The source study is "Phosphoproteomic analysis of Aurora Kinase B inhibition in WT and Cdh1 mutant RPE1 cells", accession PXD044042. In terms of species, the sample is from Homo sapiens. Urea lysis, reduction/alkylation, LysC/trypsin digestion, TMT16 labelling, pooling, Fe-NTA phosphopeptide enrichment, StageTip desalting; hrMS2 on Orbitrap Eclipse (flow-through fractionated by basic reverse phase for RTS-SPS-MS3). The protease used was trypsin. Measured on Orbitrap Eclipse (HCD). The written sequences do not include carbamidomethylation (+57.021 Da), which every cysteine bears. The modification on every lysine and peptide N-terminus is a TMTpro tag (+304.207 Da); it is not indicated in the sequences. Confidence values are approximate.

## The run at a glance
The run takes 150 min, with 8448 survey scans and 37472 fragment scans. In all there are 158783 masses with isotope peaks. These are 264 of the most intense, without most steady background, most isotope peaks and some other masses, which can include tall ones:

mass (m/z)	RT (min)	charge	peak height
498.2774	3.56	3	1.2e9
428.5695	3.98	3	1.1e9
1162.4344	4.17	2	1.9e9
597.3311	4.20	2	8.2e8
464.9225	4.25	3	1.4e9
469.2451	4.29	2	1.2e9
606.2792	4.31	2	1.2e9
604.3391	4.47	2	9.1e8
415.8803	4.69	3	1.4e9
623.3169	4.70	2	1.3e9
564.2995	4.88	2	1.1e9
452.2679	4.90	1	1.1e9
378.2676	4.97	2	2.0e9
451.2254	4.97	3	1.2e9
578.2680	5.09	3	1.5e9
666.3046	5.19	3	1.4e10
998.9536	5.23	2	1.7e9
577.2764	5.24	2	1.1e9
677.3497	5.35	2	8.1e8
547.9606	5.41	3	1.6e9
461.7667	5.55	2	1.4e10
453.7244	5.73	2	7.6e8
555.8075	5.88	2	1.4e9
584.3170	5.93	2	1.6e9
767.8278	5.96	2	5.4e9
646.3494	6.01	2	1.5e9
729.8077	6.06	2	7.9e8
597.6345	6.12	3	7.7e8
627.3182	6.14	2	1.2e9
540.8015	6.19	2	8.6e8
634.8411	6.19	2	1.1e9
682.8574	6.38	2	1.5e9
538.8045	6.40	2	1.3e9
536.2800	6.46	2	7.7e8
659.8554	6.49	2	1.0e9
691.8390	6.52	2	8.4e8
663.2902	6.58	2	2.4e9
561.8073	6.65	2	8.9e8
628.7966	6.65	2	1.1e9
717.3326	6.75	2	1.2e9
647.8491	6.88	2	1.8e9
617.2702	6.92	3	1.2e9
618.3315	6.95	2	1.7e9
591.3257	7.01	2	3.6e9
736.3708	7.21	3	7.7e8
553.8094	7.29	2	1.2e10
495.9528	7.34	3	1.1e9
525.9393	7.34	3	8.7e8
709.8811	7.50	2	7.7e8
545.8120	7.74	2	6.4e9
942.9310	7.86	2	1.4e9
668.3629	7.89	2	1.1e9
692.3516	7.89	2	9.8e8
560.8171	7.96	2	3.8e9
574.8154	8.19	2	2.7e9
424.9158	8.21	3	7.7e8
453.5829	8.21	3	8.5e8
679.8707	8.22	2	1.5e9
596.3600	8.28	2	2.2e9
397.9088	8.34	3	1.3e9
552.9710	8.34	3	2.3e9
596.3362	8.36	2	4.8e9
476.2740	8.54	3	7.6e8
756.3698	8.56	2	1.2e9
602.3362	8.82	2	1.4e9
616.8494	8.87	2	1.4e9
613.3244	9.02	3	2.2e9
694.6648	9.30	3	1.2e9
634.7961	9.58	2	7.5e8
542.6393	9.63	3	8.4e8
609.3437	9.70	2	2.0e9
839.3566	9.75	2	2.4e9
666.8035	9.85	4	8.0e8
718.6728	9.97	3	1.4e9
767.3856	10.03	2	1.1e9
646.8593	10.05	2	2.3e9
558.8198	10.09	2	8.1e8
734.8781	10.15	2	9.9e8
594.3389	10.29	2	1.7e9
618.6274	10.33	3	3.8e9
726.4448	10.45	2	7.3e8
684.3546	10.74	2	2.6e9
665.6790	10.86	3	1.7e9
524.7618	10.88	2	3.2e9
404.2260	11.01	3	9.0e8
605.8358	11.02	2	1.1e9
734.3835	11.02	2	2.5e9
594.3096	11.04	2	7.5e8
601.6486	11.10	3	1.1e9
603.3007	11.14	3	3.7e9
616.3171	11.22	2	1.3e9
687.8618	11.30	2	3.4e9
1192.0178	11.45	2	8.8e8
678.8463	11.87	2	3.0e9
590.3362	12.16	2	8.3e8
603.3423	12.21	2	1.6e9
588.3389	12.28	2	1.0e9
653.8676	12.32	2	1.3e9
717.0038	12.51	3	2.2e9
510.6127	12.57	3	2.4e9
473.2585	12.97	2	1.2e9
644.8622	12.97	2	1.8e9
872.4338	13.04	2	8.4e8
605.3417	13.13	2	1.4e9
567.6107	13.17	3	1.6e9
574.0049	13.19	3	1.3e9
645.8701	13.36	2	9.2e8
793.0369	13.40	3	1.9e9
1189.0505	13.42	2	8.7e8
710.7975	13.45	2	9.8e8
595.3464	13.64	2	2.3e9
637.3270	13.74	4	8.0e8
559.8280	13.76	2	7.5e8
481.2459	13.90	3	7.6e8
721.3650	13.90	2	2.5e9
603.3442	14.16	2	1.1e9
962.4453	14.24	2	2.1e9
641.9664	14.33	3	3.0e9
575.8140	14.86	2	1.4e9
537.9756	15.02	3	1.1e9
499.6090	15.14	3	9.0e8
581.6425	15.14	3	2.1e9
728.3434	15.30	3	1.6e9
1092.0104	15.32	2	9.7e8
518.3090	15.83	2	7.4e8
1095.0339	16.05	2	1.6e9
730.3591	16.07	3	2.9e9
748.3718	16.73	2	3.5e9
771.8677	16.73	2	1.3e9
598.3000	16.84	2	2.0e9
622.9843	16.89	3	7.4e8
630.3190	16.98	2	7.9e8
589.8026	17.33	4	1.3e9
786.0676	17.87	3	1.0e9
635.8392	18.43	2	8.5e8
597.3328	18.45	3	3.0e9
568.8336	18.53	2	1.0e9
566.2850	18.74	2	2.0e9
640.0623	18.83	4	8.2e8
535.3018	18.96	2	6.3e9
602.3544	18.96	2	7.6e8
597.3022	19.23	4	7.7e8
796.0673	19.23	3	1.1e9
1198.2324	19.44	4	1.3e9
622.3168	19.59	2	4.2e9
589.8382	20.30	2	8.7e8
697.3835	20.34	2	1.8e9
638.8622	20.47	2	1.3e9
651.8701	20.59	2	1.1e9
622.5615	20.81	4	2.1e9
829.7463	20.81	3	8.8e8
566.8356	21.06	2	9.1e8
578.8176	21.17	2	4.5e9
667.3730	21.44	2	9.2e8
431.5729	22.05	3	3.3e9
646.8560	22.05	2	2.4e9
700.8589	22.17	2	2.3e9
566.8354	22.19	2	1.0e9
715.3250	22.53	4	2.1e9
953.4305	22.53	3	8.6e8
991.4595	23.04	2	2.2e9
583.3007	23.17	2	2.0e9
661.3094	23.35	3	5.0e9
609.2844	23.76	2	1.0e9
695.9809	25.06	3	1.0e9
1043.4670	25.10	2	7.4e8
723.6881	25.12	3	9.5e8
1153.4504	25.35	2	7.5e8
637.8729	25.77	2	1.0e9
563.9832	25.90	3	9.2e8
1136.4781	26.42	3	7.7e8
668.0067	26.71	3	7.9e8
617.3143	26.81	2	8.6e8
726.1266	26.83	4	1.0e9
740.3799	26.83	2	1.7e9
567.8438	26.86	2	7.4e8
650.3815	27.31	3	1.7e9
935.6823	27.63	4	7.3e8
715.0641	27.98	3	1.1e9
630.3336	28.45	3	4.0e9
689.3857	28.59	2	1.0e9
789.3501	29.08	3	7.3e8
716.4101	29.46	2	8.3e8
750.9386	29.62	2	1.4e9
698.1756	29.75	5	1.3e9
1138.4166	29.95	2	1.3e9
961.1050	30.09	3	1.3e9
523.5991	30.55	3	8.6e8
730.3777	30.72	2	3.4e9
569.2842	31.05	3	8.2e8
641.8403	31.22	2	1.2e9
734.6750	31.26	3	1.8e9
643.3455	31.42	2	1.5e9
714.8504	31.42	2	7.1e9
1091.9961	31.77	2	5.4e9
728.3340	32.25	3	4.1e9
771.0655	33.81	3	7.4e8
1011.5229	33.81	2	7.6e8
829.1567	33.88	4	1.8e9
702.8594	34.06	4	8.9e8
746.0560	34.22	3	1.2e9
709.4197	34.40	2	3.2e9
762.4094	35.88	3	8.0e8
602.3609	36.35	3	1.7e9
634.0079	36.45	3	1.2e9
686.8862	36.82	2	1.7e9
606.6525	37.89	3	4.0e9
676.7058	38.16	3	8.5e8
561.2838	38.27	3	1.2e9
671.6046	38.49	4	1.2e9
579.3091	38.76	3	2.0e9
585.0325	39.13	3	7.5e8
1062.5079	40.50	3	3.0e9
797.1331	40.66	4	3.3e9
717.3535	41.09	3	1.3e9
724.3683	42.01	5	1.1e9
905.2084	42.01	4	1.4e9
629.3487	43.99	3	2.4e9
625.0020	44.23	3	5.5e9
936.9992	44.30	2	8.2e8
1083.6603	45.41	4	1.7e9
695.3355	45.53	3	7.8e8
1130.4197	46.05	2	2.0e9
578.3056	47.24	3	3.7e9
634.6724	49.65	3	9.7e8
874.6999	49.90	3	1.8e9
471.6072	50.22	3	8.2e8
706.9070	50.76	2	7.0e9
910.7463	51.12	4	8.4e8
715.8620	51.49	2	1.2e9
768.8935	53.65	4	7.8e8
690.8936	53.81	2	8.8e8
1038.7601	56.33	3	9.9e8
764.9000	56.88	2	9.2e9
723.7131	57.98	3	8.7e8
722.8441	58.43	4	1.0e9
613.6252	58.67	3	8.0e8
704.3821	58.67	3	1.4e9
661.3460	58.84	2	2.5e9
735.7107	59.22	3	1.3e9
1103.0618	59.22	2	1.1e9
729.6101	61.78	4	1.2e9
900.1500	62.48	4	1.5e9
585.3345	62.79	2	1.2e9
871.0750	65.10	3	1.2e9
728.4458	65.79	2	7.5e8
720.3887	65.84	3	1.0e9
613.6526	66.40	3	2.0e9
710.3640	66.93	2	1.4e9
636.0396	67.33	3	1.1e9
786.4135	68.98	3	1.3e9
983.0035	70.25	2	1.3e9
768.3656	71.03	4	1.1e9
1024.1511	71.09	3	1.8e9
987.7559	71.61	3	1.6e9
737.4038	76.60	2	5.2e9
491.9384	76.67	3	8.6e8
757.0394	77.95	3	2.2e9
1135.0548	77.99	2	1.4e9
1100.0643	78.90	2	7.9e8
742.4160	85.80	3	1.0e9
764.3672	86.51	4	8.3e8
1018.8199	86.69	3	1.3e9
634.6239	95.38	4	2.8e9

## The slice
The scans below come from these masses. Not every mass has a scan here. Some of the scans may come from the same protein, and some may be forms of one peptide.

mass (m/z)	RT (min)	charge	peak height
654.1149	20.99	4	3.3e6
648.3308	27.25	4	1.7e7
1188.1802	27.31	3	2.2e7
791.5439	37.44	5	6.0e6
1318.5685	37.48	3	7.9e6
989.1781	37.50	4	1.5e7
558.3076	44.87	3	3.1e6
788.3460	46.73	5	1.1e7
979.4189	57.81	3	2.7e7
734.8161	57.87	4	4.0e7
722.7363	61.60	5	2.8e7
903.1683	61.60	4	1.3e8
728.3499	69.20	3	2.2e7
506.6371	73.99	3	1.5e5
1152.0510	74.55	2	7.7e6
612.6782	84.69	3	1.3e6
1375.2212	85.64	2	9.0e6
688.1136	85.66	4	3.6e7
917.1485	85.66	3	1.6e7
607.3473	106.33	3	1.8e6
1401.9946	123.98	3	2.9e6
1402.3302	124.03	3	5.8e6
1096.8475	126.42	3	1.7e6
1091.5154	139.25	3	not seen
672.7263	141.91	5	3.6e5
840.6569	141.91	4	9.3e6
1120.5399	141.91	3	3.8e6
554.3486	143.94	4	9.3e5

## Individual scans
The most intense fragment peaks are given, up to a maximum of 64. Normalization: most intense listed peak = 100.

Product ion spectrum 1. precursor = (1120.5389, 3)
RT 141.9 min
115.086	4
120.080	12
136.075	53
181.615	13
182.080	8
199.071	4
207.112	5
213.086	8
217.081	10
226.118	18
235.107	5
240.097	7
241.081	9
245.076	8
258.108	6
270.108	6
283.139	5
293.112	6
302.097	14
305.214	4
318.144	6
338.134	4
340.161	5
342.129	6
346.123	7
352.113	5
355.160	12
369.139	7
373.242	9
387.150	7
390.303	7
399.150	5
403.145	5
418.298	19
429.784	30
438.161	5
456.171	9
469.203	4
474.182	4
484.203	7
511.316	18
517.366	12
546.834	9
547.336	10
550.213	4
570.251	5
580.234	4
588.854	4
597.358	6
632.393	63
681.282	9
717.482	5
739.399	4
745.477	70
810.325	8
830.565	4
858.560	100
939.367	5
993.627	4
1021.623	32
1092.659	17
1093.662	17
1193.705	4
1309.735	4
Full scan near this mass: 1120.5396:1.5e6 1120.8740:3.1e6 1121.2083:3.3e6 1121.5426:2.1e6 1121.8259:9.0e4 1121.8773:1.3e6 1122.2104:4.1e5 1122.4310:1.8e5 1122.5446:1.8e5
Rank 1: IVDILYATDEGFVIPDEGGPQEEQEEY
Certainty: 0.90
Annotated peaks:
mz,ion
120.080,immonium F
136.075,immonium Y
182.080,y1
199.071,int. TD-H2O
207.112,int. YA-CO
213.086,int. PD
217.081,int. TD
226.118,int. PQ
235.107,int. YA
240.097,int. QE-H2O
245.076,int. DE
258.108,int. QE
283.139,int. GPQ
293.112,y2-H2O
302.097,int. DEG
305.214,tag ion
340.161,int. GGPQ
342.129,int. PDE
346.123,int. TDE
355.160,int. PQE
369.139,int. QEE-H2O
387.150,int. QEE
390.303,a1
399.150,int. PDEG
403.145,int. TDEG
418.298,b1
456.171,int. PDEGG
484.203,int. PQEE
517.366,b2
550.213,y4-H2O
632.393,b3
717.482,a4
745.477,b4
830.565,a5
858.560,b5
993.627,a6
1021.623,b6
1092.659,b7
1093.662,b7 iso1
1193.705,b8

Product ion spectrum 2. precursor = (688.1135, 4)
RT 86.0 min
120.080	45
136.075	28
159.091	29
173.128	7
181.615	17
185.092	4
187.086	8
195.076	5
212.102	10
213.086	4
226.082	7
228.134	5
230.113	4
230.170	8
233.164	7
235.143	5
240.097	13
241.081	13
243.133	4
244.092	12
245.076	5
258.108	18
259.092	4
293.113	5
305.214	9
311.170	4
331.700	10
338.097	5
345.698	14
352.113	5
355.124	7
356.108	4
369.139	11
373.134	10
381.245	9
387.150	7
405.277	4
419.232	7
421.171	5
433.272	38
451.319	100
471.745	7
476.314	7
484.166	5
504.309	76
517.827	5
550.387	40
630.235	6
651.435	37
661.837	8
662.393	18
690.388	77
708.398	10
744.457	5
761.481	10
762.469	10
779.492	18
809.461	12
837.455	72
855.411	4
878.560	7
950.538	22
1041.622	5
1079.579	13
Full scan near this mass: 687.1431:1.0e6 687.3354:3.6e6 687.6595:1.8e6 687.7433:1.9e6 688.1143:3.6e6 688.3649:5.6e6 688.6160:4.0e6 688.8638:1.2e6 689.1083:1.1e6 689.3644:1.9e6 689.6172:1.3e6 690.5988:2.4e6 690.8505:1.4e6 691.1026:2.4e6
Rank 1: QAWFIENEEQEYVQTVK
Certainty: 0.99
Annotated peaks:
mz,ion
120.080,immonium F
136.075,immonium Y
159.091,immonium W
212.102,int. QT-H2O
226.082,int. EN-H2O
228.134,int. VQ
230.113,int. QT
240.097,int. EQ-H2O
241.081,int. EE-H2O
243.133,int. IE
244.092,int. EN
258.108,int. EQ
259.092,int. EE
293.113,int. EY
305.214,tag ion
355.124,int. ENE-H2O
369.139,int. EEQ-H2O
373.134,int. ENE
381.245,y4-H2O(2+)
387.150,int. EEQ
405.277,a1
421.171,int. QEY
433.272,b1
451.319,y1
476.314,a2
504.309,b2
550.387,y2
651.435,y3
662.393,a3
690.388,b3
761.481,y4-H2O
762.469,y4-NH3
779.492,y4
809.461,a4
837.455,b4
878.560,y5
950.538,b5
1041.622,y6
1079.579,b6

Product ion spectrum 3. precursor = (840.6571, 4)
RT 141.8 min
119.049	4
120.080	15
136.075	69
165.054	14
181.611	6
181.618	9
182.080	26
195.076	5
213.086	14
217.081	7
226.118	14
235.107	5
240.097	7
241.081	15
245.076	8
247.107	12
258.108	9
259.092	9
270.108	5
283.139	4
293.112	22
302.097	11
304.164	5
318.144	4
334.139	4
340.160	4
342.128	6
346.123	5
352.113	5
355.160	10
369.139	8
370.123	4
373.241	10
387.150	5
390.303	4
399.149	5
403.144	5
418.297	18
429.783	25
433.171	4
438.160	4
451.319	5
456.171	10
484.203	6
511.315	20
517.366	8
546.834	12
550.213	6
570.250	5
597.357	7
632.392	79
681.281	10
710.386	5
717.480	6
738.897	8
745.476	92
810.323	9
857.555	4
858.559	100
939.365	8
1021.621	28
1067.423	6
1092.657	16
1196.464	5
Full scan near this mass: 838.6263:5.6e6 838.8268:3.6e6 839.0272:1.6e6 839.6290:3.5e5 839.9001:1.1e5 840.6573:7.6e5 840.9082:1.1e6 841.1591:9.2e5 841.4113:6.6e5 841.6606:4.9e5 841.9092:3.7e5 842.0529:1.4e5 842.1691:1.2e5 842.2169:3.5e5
Same neutral mass as scan 1, in a different charge state and at about the same time. Shared peaks include that scan's b1, b2, b3, b4, b5, b6, b7 and y1.
Rank 1: IVDILYATDEGFVIPDEGGPQEEQEEY
Certainty: 0.90
Annotated peaks:
mz,ion
120.080,immonium F
136.075,immonium Y
182.080,y1
213.086,int. PD
217.081,int. TD
226.118,int. PQ
235.107,int. YA
240.097,int. QE-H2O
241.081,int. EE-H2O
245.076,int. DE
258.108,int. QE
259.092,int. EE
283.139,int. GPQ
293.112,y2-H2O
302.097,int. DEG
304.164,int. GFV
334.139,int. EGF
340.160,int. GGPQ
342.128,int. PDE
346.123,int. TDE
355.160,int. PQE
369.139,int. QEE-H2O
387.150,int. QEE
390.303,a1
399.149,int. PDEG
403.144,int. TDEG
418.297,b1
456.171,int. PDEGG
484.203,int. PQEE
517.366,b2
550.213,y4-H2O
632.392,b3
717.480,a4
745.476,b4
858.559,b5
1021.621,b6
1092.657,b7

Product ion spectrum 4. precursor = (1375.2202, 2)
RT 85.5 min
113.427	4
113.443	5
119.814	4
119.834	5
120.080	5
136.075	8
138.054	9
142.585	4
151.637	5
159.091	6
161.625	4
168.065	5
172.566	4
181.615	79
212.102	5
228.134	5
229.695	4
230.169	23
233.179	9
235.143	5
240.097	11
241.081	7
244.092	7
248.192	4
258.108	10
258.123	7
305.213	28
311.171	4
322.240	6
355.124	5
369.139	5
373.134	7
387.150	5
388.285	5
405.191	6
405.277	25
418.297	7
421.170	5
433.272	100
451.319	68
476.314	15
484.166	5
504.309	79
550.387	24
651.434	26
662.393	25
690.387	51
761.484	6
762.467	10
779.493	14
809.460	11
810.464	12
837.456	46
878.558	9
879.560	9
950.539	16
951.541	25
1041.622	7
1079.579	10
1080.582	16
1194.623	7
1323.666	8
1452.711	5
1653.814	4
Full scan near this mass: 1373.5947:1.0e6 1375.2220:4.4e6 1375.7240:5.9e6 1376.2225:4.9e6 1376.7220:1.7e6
The same neutral mass as scan 2, at another charge and at about the same time. Recurring here: that scan's b5, b6, y1, y2, y3, y4, y5 and y6.
Rank 1: QAWFIENEEQEYVQTVK
Certainty: 0.99
Annotated peaks:
mz,ion
120.080,immonium F
136.075,immonium Y
159.091,immonium W
228.134,int. VQ
240.097,int. EQ-H2O
244.092,int. EN
258.108,int. EQ
258.123,int. AW
305.213,tag ion
355.124,int. ENE-H2O
369.139,int. EEQ-H2O
373.134,int. ENE
387.150,int. EEQ
405.191,int. AWF
405.277,a1
421.170,int. QEY
433.272,b1
451.319,y1
476.314,a2
504.309,b2
550.387,y2
651.434,y3
662.393,a3
690.387,b3
761.484,y4-H2O
762.467,y4-NH3
779.493,y4
809.460,a4
837.456,b4
878.558,y5
879.560,y5 iso1
950.539,b5
1041.622,y6
1079.579,b6
1653.814,y11-NH3

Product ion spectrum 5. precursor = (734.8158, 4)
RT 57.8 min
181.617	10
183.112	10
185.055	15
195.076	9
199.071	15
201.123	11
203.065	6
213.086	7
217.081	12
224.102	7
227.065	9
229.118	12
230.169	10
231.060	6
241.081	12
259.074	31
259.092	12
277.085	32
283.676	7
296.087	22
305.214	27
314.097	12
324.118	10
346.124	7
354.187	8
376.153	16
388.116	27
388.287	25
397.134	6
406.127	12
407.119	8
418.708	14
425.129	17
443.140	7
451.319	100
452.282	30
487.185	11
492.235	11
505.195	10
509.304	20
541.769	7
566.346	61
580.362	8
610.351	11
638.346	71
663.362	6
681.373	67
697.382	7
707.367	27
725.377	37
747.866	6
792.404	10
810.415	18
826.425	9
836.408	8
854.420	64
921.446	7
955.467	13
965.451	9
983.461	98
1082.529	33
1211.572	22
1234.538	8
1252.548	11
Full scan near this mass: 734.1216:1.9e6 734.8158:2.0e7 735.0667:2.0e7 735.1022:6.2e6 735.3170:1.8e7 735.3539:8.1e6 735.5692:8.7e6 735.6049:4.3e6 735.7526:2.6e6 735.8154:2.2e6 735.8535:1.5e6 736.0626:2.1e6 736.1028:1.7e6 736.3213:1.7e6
Rank 1: FGESEEVEM(+15.99)EVES(+79.97)DEEDDK
Certainty: 0.99
Annotated peaks:
mz,ion
199.071,int. ES-H2O
201.123,int. EV-CO
203.065,int. DD-CO
217.081,int. ES
229.118,int. EV
231.060,int. DD
241.081,int. EE-H2O
259.074,int. EM(+15.99)-H2O
259.092,int. EE
277.085,int. EM(+15.99)
283.676,y2(2+)
305.214,tag ion
346.124,int. ESE
376.153,int. VEM(+15.99)
388.116,int. EM(+15.99)E-H2O
406.127,int. EM(+15.99)E
451.319,y1
452.282,b1
505.195,int. EVEM(+15.99)
509.304,b2
566.346,y2
610.351,a3
638.346,b3
663.362,y3-H2O
681.373,y3
697.382,a4
707.367,b4-H2O
725.377,b4
792.404,y4-H2O
810.415,y4
826.425,a5
836.408,b5-H2O
854.420,b5
921.446,y5-H2O
955.467,a6
965.451,b6-H2O
983.461,b6
1082.529,b7
1211.572,b8
1252.548,y8-H3PO4

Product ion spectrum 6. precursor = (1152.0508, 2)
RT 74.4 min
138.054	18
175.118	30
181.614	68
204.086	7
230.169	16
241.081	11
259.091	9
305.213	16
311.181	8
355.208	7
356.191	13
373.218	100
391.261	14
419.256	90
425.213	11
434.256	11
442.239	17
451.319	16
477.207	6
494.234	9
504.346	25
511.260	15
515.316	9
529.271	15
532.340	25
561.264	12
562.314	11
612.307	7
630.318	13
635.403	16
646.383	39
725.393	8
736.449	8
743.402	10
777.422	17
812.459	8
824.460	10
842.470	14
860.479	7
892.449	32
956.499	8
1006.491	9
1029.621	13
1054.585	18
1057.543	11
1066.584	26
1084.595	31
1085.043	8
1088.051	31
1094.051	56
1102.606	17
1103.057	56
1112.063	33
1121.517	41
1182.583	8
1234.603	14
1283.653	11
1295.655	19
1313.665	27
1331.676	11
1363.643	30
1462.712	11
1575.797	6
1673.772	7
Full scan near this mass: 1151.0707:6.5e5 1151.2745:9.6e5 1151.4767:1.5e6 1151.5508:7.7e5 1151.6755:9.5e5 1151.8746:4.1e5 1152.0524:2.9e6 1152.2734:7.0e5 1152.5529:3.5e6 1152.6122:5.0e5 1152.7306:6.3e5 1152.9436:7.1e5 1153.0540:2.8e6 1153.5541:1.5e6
Rank 1: NINMDNDLEVLTSS(+79.97)PTR
Certainty: 0.98
Annotated peaks:
mz,ion
175.118,y1
305.213,tag ion
355.208,y3-H2O
356.191,y3-NH3
373.218,y3
391.261,a1
419.256,b1
442.239,y4-H3PO4
504.346,a2
515.316,b2-NH3
529.271,y5-H3PO4
532.340,b2
630.318,y6-H3PO4
646.383,b3
743.402,y7-H3PO4
777.422,b4
842.470,y8-H3PO4
892.449,b5
1006.491,b6
1084.595,y10-H3PO4
1103.057,parent-H3PO4(2+)
1121.517,b7
1182.583,y10
1234.603,b8
1313.665,y12-H3PO4
1363.643,b9
1462.712,b10
1575.797,b11
1673.772,y15-H3PO4

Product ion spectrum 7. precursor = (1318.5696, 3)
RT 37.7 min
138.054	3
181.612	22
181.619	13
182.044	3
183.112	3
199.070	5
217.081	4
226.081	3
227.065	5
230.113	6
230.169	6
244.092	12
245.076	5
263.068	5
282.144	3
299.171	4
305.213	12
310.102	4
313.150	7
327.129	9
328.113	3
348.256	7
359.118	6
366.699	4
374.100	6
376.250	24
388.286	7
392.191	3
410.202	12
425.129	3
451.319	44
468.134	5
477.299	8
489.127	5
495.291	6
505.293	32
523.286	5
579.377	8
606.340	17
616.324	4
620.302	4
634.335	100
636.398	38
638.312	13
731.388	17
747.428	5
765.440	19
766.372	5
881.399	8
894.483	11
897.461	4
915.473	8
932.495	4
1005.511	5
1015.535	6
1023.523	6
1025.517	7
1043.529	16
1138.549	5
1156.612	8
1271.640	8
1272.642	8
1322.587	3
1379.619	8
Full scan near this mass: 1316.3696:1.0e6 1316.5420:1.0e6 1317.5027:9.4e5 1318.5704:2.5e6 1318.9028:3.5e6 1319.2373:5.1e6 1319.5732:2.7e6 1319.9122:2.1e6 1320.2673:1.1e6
Rank 1: AEEPPSQLDQDTQVQDM(+15.99)DEGS(+79.97)DDEEEGQK
Certainty: 0.95
Annotated peaks:
mz,ion
199.070,int. DT-H2O
217.081,int. DT
227.065,int. DE-H2O
230.113,int. TQ
244.092,int. DQ
245.076,int. DE
263.068,int. DM(+15.99)
282.144,int. PPS
305.213,tag ion
313.150,int. PSQ
348.256,a1
359.118,int. DQD
376.250,b1
410.202,int. PPSQ
451.319,y1
477.299,a2
505.293,b2
523.286,int. PPSQL
579.377,y2
606.340,a3
616.324,b3-H2O
634.335,b3
636.398,y3
638.312,int. PPSQLD
731.388,b4
747.428,y4-H2O
765.440,y4
894.483,y5
897.461,b6-H2O
915.473,b6
1005.511,y6-H2O
1015.535,a7
1023.523,y6
1025.517,b7-H2O
1043.529,b7
1138.549,y7
1156.612,b8
1271.640,b9
1272.642,b9 iso1
1379.619,y10-H3PO4

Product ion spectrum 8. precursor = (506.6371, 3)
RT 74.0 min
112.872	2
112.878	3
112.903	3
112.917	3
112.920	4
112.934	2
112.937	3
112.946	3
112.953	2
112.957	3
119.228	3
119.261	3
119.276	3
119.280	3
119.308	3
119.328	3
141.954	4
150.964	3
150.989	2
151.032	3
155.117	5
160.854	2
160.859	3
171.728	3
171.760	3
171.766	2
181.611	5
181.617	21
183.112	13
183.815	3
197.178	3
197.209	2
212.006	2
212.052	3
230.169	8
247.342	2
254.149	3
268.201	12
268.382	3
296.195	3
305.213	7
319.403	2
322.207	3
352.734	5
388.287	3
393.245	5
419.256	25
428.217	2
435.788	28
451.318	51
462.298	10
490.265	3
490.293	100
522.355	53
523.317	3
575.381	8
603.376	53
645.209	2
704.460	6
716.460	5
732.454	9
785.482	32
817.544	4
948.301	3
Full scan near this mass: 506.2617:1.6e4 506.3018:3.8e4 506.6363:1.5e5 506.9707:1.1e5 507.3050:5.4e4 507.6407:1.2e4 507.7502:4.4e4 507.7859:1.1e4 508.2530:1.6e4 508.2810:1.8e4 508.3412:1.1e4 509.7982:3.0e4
Rank 1: NALLS(+79.97)LAK
Certainty: 0.99
Annotated peaks:
mz,ion
305.213,tag ion
352.734,y4-H3PO4(2+)
419.256,b1
451.318,y1
462.298,a2
490.293,b2
522.355,y2
575.381,a3
603.376,b3
704.460,y4-H3PO4
716.460,b4
785.482,b5-H3PO4
817.544,y5-H3PO4

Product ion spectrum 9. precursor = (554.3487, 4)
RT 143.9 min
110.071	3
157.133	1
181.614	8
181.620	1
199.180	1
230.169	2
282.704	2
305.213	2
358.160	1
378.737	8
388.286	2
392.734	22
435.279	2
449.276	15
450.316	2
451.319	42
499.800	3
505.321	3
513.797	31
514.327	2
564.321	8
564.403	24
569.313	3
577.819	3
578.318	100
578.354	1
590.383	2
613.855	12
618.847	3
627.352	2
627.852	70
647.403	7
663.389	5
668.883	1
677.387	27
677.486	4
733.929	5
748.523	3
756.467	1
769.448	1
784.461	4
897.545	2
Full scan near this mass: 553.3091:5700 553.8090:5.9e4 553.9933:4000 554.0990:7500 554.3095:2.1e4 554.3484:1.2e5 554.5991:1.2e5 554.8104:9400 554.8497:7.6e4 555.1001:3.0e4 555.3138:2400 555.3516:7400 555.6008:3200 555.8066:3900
Rank 1: ALTGHLEEVVLALLK
Certainty: 0.99
Annotated peaks:
mz,ion
110.071,immonium H
282.704,y2(2+)
305.213,tag ion
358.160,int. EEV
392.734,b5(2+)
449.276,b6(2+)
451.319,y1
513.797,b7(2+)
564.403,y2
569.313,b8-H2O(2+)
578.318,b8(2+)
590.383,b3
618.847,b9-H2O(2+)
627.852,b9(2+)
647.403,b4
677.387,b10(2+)
677.486,y3
733.929,b11(2+)
748.523,y4
756.467,a5
769.448,b12(2+)
784.461,b5
897.545,b6

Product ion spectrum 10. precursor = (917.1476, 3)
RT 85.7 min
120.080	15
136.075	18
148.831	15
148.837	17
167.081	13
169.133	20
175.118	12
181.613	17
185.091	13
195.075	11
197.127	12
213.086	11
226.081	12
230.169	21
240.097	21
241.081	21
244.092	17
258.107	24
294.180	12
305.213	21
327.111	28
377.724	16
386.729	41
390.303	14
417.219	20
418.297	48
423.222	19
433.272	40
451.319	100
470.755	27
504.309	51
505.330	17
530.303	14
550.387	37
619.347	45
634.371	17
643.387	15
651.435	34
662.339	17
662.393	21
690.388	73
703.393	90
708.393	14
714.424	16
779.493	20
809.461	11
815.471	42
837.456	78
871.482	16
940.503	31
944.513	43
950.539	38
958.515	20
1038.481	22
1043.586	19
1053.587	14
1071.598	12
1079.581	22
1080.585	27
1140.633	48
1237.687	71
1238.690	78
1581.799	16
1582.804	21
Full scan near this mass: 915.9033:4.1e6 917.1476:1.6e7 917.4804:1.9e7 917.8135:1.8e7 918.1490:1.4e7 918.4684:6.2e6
The same neutral mass as scan 2, in a different charge state and at about the same time. Recurring here: that scan's b3, b4, b5, b6, y1, y2, y3 and y4.
Rank 1: QAWFIENEEQEYVQTVK
Certainty: 0.99
Annotated peaks:
mz,ion
120.080,immonium F
136.075,immonium Y
305.213,tag ion
433.272,b1
451.319,y1
504.309,b2
550.387,y2
651.435,y3
662.393,a3
690.388,b3
779.493,y4
809.461,a4
837.456,b4
950.539,b5
1079.581,b6
1080.585,b6 iso1

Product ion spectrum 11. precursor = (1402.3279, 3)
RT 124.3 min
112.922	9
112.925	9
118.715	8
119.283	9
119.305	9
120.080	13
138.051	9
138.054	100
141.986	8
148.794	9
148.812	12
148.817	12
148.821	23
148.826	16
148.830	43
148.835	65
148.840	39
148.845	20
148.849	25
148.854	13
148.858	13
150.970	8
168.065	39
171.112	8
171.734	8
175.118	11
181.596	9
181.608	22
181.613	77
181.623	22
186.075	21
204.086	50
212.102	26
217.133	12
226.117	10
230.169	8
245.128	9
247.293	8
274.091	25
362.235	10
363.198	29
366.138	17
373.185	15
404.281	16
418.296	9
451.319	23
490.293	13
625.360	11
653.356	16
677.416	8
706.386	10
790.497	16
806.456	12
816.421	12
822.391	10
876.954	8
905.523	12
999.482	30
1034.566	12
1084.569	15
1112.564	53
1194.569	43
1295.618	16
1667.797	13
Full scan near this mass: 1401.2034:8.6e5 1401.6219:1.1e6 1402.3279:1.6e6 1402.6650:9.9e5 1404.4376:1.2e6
Rank 1: GQYYGGS(+79.97)LPNVNQIGSGTMDLPFQTPFQSSGLDTSR isolated at M+1
Certainty: 0.80
Annotated peaks:
mz,ion
120.080,immonium F
175.118,y1
362.235,b1
363.198,y3
373.185,int. PFQ
490.293,b2
625.360,a3
653.356,b3
816.421,b4
822.391,y8
999.482,b7-H3PO4
1112.564,b8-H3PO4
1194.569,y11
1295.618,y12
1667.797,y15

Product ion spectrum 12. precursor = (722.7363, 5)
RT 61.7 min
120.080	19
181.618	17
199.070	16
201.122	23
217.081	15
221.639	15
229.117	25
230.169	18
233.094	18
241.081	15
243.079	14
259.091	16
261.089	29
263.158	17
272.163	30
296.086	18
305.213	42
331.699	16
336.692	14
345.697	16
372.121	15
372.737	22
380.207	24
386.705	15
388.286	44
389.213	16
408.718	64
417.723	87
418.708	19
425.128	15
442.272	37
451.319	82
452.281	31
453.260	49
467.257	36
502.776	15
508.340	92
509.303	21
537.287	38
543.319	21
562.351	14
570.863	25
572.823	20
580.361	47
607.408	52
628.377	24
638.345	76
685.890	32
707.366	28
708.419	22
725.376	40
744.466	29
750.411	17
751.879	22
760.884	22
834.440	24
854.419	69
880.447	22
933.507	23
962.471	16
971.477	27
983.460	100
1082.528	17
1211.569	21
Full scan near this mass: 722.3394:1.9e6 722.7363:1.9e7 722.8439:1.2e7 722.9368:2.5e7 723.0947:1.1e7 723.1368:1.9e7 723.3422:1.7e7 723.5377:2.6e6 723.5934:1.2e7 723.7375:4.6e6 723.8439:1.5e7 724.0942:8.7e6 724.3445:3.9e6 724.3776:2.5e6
Relative to scan 5, this peptide measures about 673.41 Da heavier. The peaks in common include scan 5's b2, b3, b4, b5, b6, b7, b8 and y1.
Rank 1: FGESEEVEMEVES(+79.97)DEEDDKQEK
Certainty: 0.99
Annotated peaks:
mz,ion
120.080,immonium F
305.213,tag ion
451.319,y1
452.281,b1
509.303,b2
562.351,y2-H2O
570.863,y4(2+)
580.361,y2
628.377,y5(2+)
638.345,b3
685.890,y6(2+)
707.366,b4-H2O
708.419,y3
725.376,b4
750.411,y7(2+)
854.419,b5
971.477,y11-H3PO4(2+)
983.460,b6
1082.528,b7
1211.569,b8

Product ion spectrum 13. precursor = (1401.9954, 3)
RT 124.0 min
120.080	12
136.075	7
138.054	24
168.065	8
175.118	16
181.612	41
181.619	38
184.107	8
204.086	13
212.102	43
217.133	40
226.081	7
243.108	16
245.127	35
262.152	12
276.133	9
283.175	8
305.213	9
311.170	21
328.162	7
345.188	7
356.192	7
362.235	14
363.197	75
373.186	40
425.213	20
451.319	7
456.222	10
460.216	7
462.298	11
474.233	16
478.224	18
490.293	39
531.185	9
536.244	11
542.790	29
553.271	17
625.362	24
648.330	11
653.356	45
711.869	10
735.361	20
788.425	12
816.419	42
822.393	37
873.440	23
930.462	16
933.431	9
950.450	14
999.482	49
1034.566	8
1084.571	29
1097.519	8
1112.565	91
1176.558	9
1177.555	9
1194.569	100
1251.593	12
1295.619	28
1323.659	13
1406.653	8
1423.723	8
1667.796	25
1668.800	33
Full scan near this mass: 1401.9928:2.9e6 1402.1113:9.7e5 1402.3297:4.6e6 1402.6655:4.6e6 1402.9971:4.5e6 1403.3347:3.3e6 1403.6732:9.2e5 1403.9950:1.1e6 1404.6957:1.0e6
Rank 1: GQYYGGS(+79.97)LPNVNQIGSGTMDLPFQTPFQSSGLDTSR
Certainty: 0.99
Annotated peaks:
mz,ion
120.080,immonium F
136.075,immonium Y
175.118,y1
184.107,int. PN-CO
212.102,int. PN
217.133,int. PF-CO
243.108,int. NQ
245.127,int. PF
262.152,y2
276.133,int. FQ
305.213,tag ion
311.170,int. PNV
328.162,int. NVN
345.188,y3-H2O
356.192,int. NQI
362.235,b1
363.197,y3
373.186,int. PFQ
425.213,int. PNVN
456.222,int. NVNQ
460.216,y4-H2O
462.298,a2
474.233,int. PFQT
478.224,y4
490.293,b2
553.271,int. PNVNQ
625.362,a3
648.330,y6
653.356,b3
735.361,y7
788.425,a4
816.419,b4
822.393,y8
873.440,b5
930.462,b6
933.431,y9-NH3
950.450,y9
999.482,b7-H3PO4
1097.519,y10
1112.565,b8-H3PO4
1176.558,y11-H2O
1177.555,y11-NH3
1194.569,y11
1295.619,y12
1323.659,b10-H3PO4
1406.653,y13-NH3
1667.796,y15
1668.800,y15 iso1

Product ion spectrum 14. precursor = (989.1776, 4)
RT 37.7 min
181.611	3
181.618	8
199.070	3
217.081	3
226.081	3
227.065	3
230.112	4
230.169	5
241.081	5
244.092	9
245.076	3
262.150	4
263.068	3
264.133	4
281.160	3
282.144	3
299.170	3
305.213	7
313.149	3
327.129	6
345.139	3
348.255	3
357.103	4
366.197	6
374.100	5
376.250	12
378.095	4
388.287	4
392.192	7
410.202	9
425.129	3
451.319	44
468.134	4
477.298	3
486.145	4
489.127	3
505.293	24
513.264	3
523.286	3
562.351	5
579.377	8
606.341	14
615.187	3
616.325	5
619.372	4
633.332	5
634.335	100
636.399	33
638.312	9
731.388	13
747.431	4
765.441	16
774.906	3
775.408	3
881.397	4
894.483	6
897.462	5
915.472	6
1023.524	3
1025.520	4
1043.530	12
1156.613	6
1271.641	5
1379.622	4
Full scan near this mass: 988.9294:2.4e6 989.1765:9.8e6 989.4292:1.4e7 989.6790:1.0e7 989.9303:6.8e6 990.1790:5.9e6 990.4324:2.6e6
The same neutral mass as scan 7, in a different charge state and at about the same time. Recurring here: that scan's b8, b9, y1, y2, y3, y4, y5 and y6.
Rank 1: AEEPPSQLDQDTQVQDM(+15.99)DEGS(+79.97)DDEEEGQK
Certainty: 0.90
Competing matches: AEEPPSQLDQDT(+79.97)QVQDM(+15.99)DEGSDDEEEGQK, 0.05
Annotated peaks for the first candidate:
mz,ion
199.070,int. DT-H2O
217.081,int. DT
227.065,int. DE-H2O
230.112,int. TQ
244.092,int. DQ
245.076,int. DE
263.068,int. DM(+15.99)
264.133,int. PPS-H2O
282.144,int. PPS
305.213,tag ion
313.149,int. PSQ
327.129,int. QDT-H2O
345.139,int. QDT
348.255,a1
376.250,b1
378.095,int. DM(+15.99)D
410.202,int. PPSQ
451.319,y1
477.298,a2
505.293,b2
523.286,int. PPSQL
562.351,y2-NH3
579.377,y2
606.341,a3
616.325,b3-H2O
619.372,y3-NH3
634.335,b3
636.399,y3
638.312,int. PPSQLD
731.388,b4
747.431,y4-H2O
765.441,y4
894.483,y5
897.462,b6-H2O
915.472,b6
1023.524,y6
1025.520,b7-H2O
1043.530,b7
1156.613,b8
1271.641,b9
1379.622,y10-H3PO4

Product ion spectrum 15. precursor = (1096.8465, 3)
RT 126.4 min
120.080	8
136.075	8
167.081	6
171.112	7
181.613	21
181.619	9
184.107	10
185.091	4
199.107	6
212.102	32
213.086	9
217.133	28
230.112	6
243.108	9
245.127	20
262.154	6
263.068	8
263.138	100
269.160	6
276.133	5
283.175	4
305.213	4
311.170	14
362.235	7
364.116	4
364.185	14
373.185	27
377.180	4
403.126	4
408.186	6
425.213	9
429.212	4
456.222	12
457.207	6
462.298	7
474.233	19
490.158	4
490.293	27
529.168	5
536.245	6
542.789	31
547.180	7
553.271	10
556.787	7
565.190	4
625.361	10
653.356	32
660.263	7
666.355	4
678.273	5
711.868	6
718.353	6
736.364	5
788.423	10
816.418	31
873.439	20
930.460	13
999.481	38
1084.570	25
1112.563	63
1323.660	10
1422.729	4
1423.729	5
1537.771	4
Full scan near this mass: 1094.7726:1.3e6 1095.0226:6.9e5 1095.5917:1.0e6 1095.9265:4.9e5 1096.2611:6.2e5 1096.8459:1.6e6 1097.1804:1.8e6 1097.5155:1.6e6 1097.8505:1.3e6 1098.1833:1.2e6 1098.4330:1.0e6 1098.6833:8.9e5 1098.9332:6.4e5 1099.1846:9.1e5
Against scan 13, the neutral mass is about 915.45 Da lighter. Recurring here: that scan's b1, b2, b3, b4, b5 and b6.
Rank 1: GQYYGGS(+79.97)LPNVNQIGSGTM(+15.99)DLPFQTPF
Certainty: 0.99
Annotated peaks:
mz,ion
120.080,immonium F
136.075,immonium Y
171.112,int. IG
184.107,int. PN-CO
199.107,int. TP
212.102,int. PN
230.112,int. QT
243.108,int. NQ
245.127,y2-H2O
263.068,int. M(+15.99)D
263.138,y2
276.133,int. FQ
305.213,tag ion
311.170,int. PNV
362.235,b1
364.116,int. TM(+15.99)D
364.185,y3
373.185,int. PFQ
377.180,int. FQT
425.213,int. PNVN
456.222,int. NVNQ
462.298,a2
474.233,y4-H2O
490.293,b2
553.271,int. PNVNQ
625.361,a3
653.356,b3
666.355,int. PNVNQI
718.353,y6-H2O
736.364,y6
788.423,a4
816.418,b4
873.439,b5
930.460,b6
999.481,b7-H3PO4
1112.563,b8-H3PO4
1323.660,b10-H3PO4
1422.729,b11-H3PO4
1423.729,b11-H3PO4 iso1

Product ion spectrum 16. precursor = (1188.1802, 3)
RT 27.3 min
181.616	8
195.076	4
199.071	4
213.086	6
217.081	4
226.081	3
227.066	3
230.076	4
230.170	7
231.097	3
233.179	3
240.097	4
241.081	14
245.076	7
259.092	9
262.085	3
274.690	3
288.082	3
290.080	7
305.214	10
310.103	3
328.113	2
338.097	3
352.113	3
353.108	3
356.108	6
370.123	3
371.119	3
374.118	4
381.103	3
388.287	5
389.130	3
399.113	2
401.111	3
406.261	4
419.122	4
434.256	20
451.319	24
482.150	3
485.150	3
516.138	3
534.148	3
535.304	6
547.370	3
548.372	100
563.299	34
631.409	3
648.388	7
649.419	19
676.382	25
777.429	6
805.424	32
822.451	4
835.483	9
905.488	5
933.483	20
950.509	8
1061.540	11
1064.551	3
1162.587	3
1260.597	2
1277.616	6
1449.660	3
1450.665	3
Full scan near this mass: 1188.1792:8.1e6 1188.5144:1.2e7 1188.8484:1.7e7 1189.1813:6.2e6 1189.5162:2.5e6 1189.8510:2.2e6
Rank 1: EELEQQTDGDCEEDEEEENDGETPK
Certainty: 0.99
Annotated peaks:
mz,ion
199.071,int. TD-H2O
213.086,int. ET-H2O
217.081,int. TD
227.066,int. ED-H2O
230.076,int. ND
231.097,int. ET
241.081,int. EE-H2O
245.076,int. ED
259.092,int. EE
262.085,int. CE-CO
274.690,y2(2+)
288.082,int. DGD
290.080,int. CE
305.214,tag ion
356.108,int. EED-H2O
374.118,int. EED
389.130,int. TDGD
401.111,int. CEE-H2O
406.261,a1
419.122,int. CEE
434.256,b1
451.319,y1
534.148,int. DCEE
535.304,a2
548.372,y2
563.299,b2
631.409,y3-H2O
648.388,a3
649.419,y3
676.382,b3
777.429,a4
805.424,b4
835.483,y5
905.488,a5
933.483,b5
950.509,y6
1061.540,b6
1064.551,y7
1162.587,b7
1260.597,b8-NH3
1277.616,b8
1449.660,b10
1450.665,b10 iso1

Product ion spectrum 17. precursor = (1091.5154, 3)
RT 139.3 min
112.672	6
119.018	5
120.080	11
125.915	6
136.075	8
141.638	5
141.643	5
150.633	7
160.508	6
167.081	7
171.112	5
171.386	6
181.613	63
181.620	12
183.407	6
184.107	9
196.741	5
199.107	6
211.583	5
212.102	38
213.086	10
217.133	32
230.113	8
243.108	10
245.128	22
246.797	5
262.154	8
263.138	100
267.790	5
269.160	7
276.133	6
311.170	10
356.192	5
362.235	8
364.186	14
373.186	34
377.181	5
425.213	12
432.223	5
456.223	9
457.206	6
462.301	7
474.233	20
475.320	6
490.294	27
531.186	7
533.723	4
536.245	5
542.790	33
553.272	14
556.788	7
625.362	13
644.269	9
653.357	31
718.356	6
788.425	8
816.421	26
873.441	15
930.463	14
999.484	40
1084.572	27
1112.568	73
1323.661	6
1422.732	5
Compared with scan 15, this peptide measures about 15.99 Da lighter. Recurring here: that scan's b1, b2, b3, b4, b5, b6, y2 and y3.
Rank 1: GQYYGGS(+79.97)LPNVNQIGSGTMDLPFQTPF
Certainty: 0.90
Annotated peaks:
mz,ion
120.080,immonium F
136.075,immonium Y
171.112,int. IG
184.107,int. PN-CO
199.107,int. TP
212.102,int. PN
230.113,int. QT
243.108,int. NQ
245.128,y2-H2O
263.138,y2
276.133,int. FQ
311.170,int. PNV
356.192,int. NQI
362.235,b1
364.186,y3
373.186,int. PFQ
377.181,int. FQT
425.213,int. PNVN
462.301,a2
474.233,y4-H2O
490.294,b2
553.272,int. PNVNQ
625.362,a3
653.357,b3
718.356,y6-H2O
788.425,a4
816.421,b4
873.441,b5
930.463,b6
999.484,b7-H3PO4
1112.568,b8-H3PO4
1323.661,b10-H3PO4
1422.732,b11-H3PO4

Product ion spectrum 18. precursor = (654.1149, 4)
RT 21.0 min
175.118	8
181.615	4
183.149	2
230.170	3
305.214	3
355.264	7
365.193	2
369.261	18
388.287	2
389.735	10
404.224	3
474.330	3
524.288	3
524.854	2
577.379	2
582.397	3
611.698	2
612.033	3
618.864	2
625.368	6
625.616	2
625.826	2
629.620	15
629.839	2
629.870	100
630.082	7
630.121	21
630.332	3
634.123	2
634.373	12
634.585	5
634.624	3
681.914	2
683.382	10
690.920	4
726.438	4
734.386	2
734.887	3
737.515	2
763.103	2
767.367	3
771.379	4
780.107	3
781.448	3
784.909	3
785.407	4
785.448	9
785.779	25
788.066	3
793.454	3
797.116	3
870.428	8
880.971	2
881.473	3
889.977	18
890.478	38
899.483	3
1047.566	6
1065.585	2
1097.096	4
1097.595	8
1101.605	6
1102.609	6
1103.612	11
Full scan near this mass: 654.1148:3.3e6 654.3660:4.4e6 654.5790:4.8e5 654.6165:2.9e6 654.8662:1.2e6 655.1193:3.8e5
Rank 1: KPLTSSSAAPQRPIS(+79.97)TQR
Certainty: 0.80
Annotated peaks:
mz,ion
175.118,y1
305.214,tag ion
369.261,b1(2+)
404.224,y3
474.330,b3(2+)
524.854,b4(2+)
611.698,b12(3+)
612.033,b12(3+) iso1
629.620,parent-H3PO4(4+)
681.914,b8-H2O(2+)
683.382,y6-H3PO4
690.920,b8(2+)
726.438,b9(2+)
734.386,y14-H3PO4(2+)
734.887,y14-H3PO4(2+) iso1
737.515,b1
784.909,y15-H3PO4(2+)
785.407,y15-H3PO4(2+) iso1
889.977,y17-H3PO4(2+)
890.478,y17-H3PO4(2+) iso1
1097.096,b15-NH3(2+)
1097.595,b15-NH3(2+) iso1

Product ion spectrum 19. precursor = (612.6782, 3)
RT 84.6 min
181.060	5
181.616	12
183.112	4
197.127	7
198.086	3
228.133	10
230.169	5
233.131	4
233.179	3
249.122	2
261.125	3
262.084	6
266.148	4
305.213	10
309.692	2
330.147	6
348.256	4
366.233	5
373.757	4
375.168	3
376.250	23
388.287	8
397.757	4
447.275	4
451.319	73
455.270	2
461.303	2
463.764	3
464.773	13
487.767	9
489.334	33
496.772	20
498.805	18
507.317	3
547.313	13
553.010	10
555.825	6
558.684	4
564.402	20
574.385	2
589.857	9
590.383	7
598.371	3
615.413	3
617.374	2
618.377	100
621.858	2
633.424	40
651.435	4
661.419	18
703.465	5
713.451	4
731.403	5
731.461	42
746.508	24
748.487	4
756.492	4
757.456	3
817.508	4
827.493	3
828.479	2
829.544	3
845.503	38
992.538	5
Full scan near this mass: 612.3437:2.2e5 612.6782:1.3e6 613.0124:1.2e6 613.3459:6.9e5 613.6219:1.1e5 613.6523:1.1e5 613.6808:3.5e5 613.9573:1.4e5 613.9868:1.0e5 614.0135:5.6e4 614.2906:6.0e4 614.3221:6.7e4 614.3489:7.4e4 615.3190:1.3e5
Rank 1: ALELNM(+15.99)LS(+79.97)LK
Certainty: 0.99
Annotated peaks:
mz,ion
228.133,int. LN
233.131,int. M(+15.99)L-CO
261.125,int. M(+15.99)L
262.084,int. NM(+15.99)
305.213,tag ion
348.256,a1
373.757,y4-H3PO4(2+)
375.168,int. LNM(+15.99)
376.250,b1
447.275,y5-H3PO4(2+)
451.319,y1
489.334,b2
564.402,y2
590.383,a3
618.377,b3
633.424,y3-H3PO4
703.465,a4
713.451,b4-H2O
731.403,y3
731.461,b4
746.508,y4-H3PO4
817.508,a5
827.493,b5-H2O
828.479,b5-NH3
845.503,b5
992.538,b6

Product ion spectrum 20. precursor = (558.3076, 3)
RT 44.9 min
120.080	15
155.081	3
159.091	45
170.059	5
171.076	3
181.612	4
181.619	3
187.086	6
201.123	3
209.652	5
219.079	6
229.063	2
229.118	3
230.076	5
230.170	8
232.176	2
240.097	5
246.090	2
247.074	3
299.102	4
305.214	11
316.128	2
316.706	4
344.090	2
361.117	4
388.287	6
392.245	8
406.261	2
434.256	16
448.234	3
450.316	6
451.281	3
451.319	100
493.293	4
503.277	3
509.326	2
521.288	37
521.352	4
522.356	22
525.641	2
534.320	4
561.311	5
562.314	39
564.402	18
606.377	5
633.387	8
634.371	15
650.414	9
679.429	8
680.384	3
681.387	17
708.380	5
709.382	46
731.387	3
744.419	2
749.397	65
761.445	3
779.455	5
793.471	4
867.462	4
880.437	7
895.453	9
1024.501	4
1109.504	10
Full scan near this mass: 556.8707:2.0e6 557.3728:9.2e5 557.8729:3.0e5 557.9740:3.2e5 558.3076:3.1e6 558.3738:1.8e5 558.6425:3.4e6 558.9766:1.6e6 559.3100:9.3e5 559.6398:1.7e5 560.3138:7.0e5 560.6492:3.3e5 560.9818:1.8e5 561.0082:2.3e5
Rank 1: SEIDMNDIK
Certainty: 0.99
Annotated peaks:
mz,ion
201.123,int. ID-CO
219.079,int. DM-CO
229.118,int. ID
230.076,int. ND
246.090,int. MN
247.074,int. DM
305.214,tag ion
361.117,int. DMN
392.245,b1
451.319,y1
493.293,a2
503.277,b2-H2O
521.288,b2
564.402,y2
606.377,a3
634.371,b3
679.429,y3
731.387,b4-H2O
749.397,b4
793.471,y4
880.437,b5
1109.504,b7

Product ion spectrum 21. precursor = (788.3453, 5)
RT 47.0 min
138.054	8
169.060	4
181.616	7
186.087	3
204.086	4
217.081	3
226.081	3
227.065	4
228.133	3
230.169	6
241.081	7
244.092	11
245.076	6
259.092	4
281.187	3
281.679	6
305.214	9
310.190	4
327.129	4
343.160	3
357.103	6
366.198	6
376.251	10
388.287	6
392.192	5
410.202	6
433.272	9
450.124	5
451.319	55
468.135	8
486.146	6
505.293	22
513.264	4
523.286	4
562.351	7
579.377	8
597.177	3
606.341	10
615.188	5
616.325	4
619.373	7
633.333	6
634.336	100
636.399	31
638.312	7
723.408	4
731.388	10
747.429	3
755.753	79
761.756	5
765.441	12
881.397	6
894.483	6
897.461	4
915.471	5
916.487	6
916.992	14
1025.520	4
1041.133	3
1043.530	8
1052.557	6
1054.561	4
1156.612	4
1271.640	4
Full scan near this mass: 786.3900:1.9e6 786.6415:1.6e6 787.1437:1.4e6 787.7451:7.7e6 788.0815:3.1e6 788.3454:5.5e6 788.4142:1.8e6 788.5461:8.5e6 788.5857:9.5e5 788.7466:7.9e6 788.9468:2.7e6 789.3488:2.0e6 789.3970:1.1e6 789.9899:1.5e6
Relative to scan 14, this peptide measures about 15.99 Da lighter. The peaks in common include that scan's b7, b8, b9, y1, y2, y3, y4 and y5.
Rank 1: AEEPPSQLDQDTQVQDMDEGS(+79.97)DDEEEGQK
Certainty: 0.55
Competing matches: AEEPPSQLDQDT(+79.97)QVQDMDEGSDDEEEGQK, 0.35
Annotated peaks for the first candidate:
mz,ion
186.087,int. GQ
217.081,int. DT
227.065,int. DE-H2O
228.133,int. QV
241.081,int. EE-H2O
244.092,int. DQ
245.076,int. DE
259.092,int. EE
281.679,y2-NH3(2+)
305.214,tag ion
310.190,y3-NH3(2+)
343.160,int. VQD
376.251,b1
410.202,int. PPSQ
451.319,y1
505.293,b2
523.286,int. PPSQL
562.351,y2-NH3
579.377,y2
606.341,a3
616.325,b3-H2O
619.373,y3-NH3
634.336,b3
636.399,y3
638.312,int. PPSQLD
731.388,b4
747.429,y4-H2O
765.441,y4
894.483,y5
897.461,b6-H2O
915.471,b6
1025.520,b7-H2O
1043.530,b7
1156.612,b8
1271.640,b9

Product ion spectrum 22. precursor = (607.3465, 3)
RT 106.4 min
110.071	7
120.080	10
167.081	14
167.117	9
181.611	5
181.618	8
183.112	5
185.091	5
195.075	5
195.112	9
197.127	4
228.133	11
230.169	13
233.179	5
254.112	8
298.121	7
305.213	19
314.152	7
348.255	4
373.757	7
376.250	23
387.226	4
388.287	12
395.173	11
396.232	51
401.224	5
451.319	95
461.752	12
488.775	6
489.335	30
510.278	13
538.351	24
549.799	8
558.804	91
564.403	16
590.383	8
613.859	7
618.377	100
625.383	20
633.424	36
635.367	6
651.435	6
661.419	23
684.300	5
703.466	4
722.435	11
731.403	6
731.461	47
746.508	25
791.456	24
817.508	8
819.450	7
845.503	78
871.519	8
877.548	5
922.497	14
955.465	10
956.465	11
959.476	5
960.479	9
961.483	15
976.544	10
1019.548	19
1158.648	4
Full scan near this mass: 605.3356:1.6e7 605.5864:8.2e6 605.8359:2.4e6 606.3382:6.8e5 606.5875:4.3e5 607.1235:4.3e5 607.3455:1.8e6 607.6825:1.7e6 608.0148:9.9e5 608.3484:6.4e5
Against scan 19, this peptide measures about 16.00 Da lighter. Shared peaks include scan 19's b1, b2, b3, b4, b5, y1, y2 and y3. Moved by the same mass: scan 19's b6 to 976.544.
Rank 1: ALELNMLS(+79.97)LK
Certainty: 0.99
Annotated peaks:
mz,ion
228.133,int. LN
305.213,tag ion
348.255,a1
373.757,y4-H3PO4(2+)
376.250,b1
451.319,y1
489.335,b2
564.403,y2
590.383,a3
618.377,b3
633.424,y3-H3PO4
703.466,a4
731.403,y3
731.461,b4
746.508,y4-H3PO4
817.508,a5
845.503,b5
877.548,y5-H3PO4
976.544,b6
1158.648,b8-H3PO4

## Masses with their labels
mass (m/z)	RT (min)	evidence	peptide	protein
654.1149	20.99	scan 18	KPLTSSSAAPQRPIS(+79.97)TQR (uncertain)	MAPRE1, if the peptide is right
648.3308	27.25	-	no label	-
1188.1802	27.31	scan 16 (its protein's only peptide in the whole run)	EELEQQTDGDCEEDEEEENDGETPK	SEC62 (rests on one peptide)
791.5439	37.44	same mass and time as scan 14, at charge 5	AEEPPSQLDQDTQVQDM(+15.99)DEGS(+79.97)DDEEEGQK (site uncertain)	SF3A1
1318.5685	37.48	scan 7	AEEPPSQLDQDTQVQDM(+15.99)DEGS(+79.97)DDEEEGQK	SF3A1
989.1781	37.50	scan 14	AEEPPSQLDQDTQVQDM(+15.99)DEGS(+79.97)DDEEEGQK (site uncertain)	SF3A1
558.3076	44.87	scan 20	SEIDMNDIK	ANXA1
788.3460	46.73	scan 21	AEEPPSQLDQDTQVQDMDEGS(+79.97)DDEEEGQK (site uncertain)	SF3A1
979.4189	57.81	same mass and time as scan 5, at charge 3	FGESEEVEM(+15.99)EVES(+79.97)DEEDDK	SF3A1
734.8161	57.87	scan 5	FGESEEVEM(+15.99)EVES(+79.97)DEEDDK	SF3A1
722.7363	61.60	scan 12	FGESEEVEMEVES(+79.97)DEEDDKQEK	SF3A1
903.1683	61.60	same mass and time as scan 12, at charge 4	FGESEEVEMEVES(+79.97)DEEDDKQEK	SF3A1
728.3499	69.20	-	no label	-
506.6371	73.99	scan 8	NALLS(+79.97)LAK	ANXA1
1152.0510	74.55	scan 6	NINMDNDLEVLTSS(+79.97)PTR	USP16
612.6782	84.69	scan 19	ALELNM(+15.99)LS(+79.97)LK	PSAT1
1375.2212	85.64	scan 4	QAWFIENEEQEYVQTVK	ANXA1
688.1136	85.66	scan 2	QAWFIENEEQEYVQTVK	ANXA1
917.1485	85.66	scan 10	QAWFIENEEQEYVQTVK	ANXA1
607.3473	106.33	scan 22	ALELNMLS(+79.97)LK	PSAT1
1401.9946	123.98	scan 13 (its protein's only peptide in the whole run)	GQYYGGS(+79.97)LPNVNQIGSGTMDLPFQTPFQSSGLDTSR	CRTC1 (rests on one peptide)
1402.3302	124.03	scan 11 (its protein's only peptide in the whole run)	GQYYGGS(+79.97)LPNVNQIGSGTMDLPFQTPFQSSGLDTSR isolated at M+1 (uncertain)	CRTC1, if the peptide is right (rests on one peptide)
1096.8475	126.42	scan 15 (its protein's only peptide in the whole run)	GQYYGGS(+79.97)LPNVNQIGSGTM(+15.99)DLPFQTPF	CRTC1 (rests on one peptide)
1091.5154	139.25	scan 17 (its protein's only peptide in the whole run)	GQYYGGS(+79.97)LPNVNQIGSGTMDLPFQTPF	CRTC1 (rests on one peptide)
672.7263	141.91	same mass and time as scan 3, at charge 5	IVDILYATDEGFVIPDEGGPQEEQEEY	MAPRE1
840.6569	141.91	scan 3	IVDILYATDEGFVIPDEGGPQEEQEEY	MAPRE1
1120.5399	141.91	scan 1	IVDILYATDEGFVIPDEGGPQEEQEEY	MAPRE1
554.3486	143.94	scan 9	ALTGHLEEVVLALLK	ANXA1

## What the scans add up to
- Scans 2, 4, 8, 9, 10 and 20: 4 peptides of Annexin A1 (ANXA1, P04083). These scans cover residues 10-26, 99-113, 178-185 and 304-312 of its 346 residues.
- Scans 5, 7, 12, 14 and 21: 3 peptides of Splicing factor 3A subunit 1 (SF3A1, Q15459). These scans cover residues 317-367 of its 793 residues.
- Scans 13, 15 and 17: 2 peptides of CREB-regulated transcription coactivator 1 (CRTC1, Q6UUV9). These scans cover residues 58-93 of its 634 residues. Scan 11 may belong here too.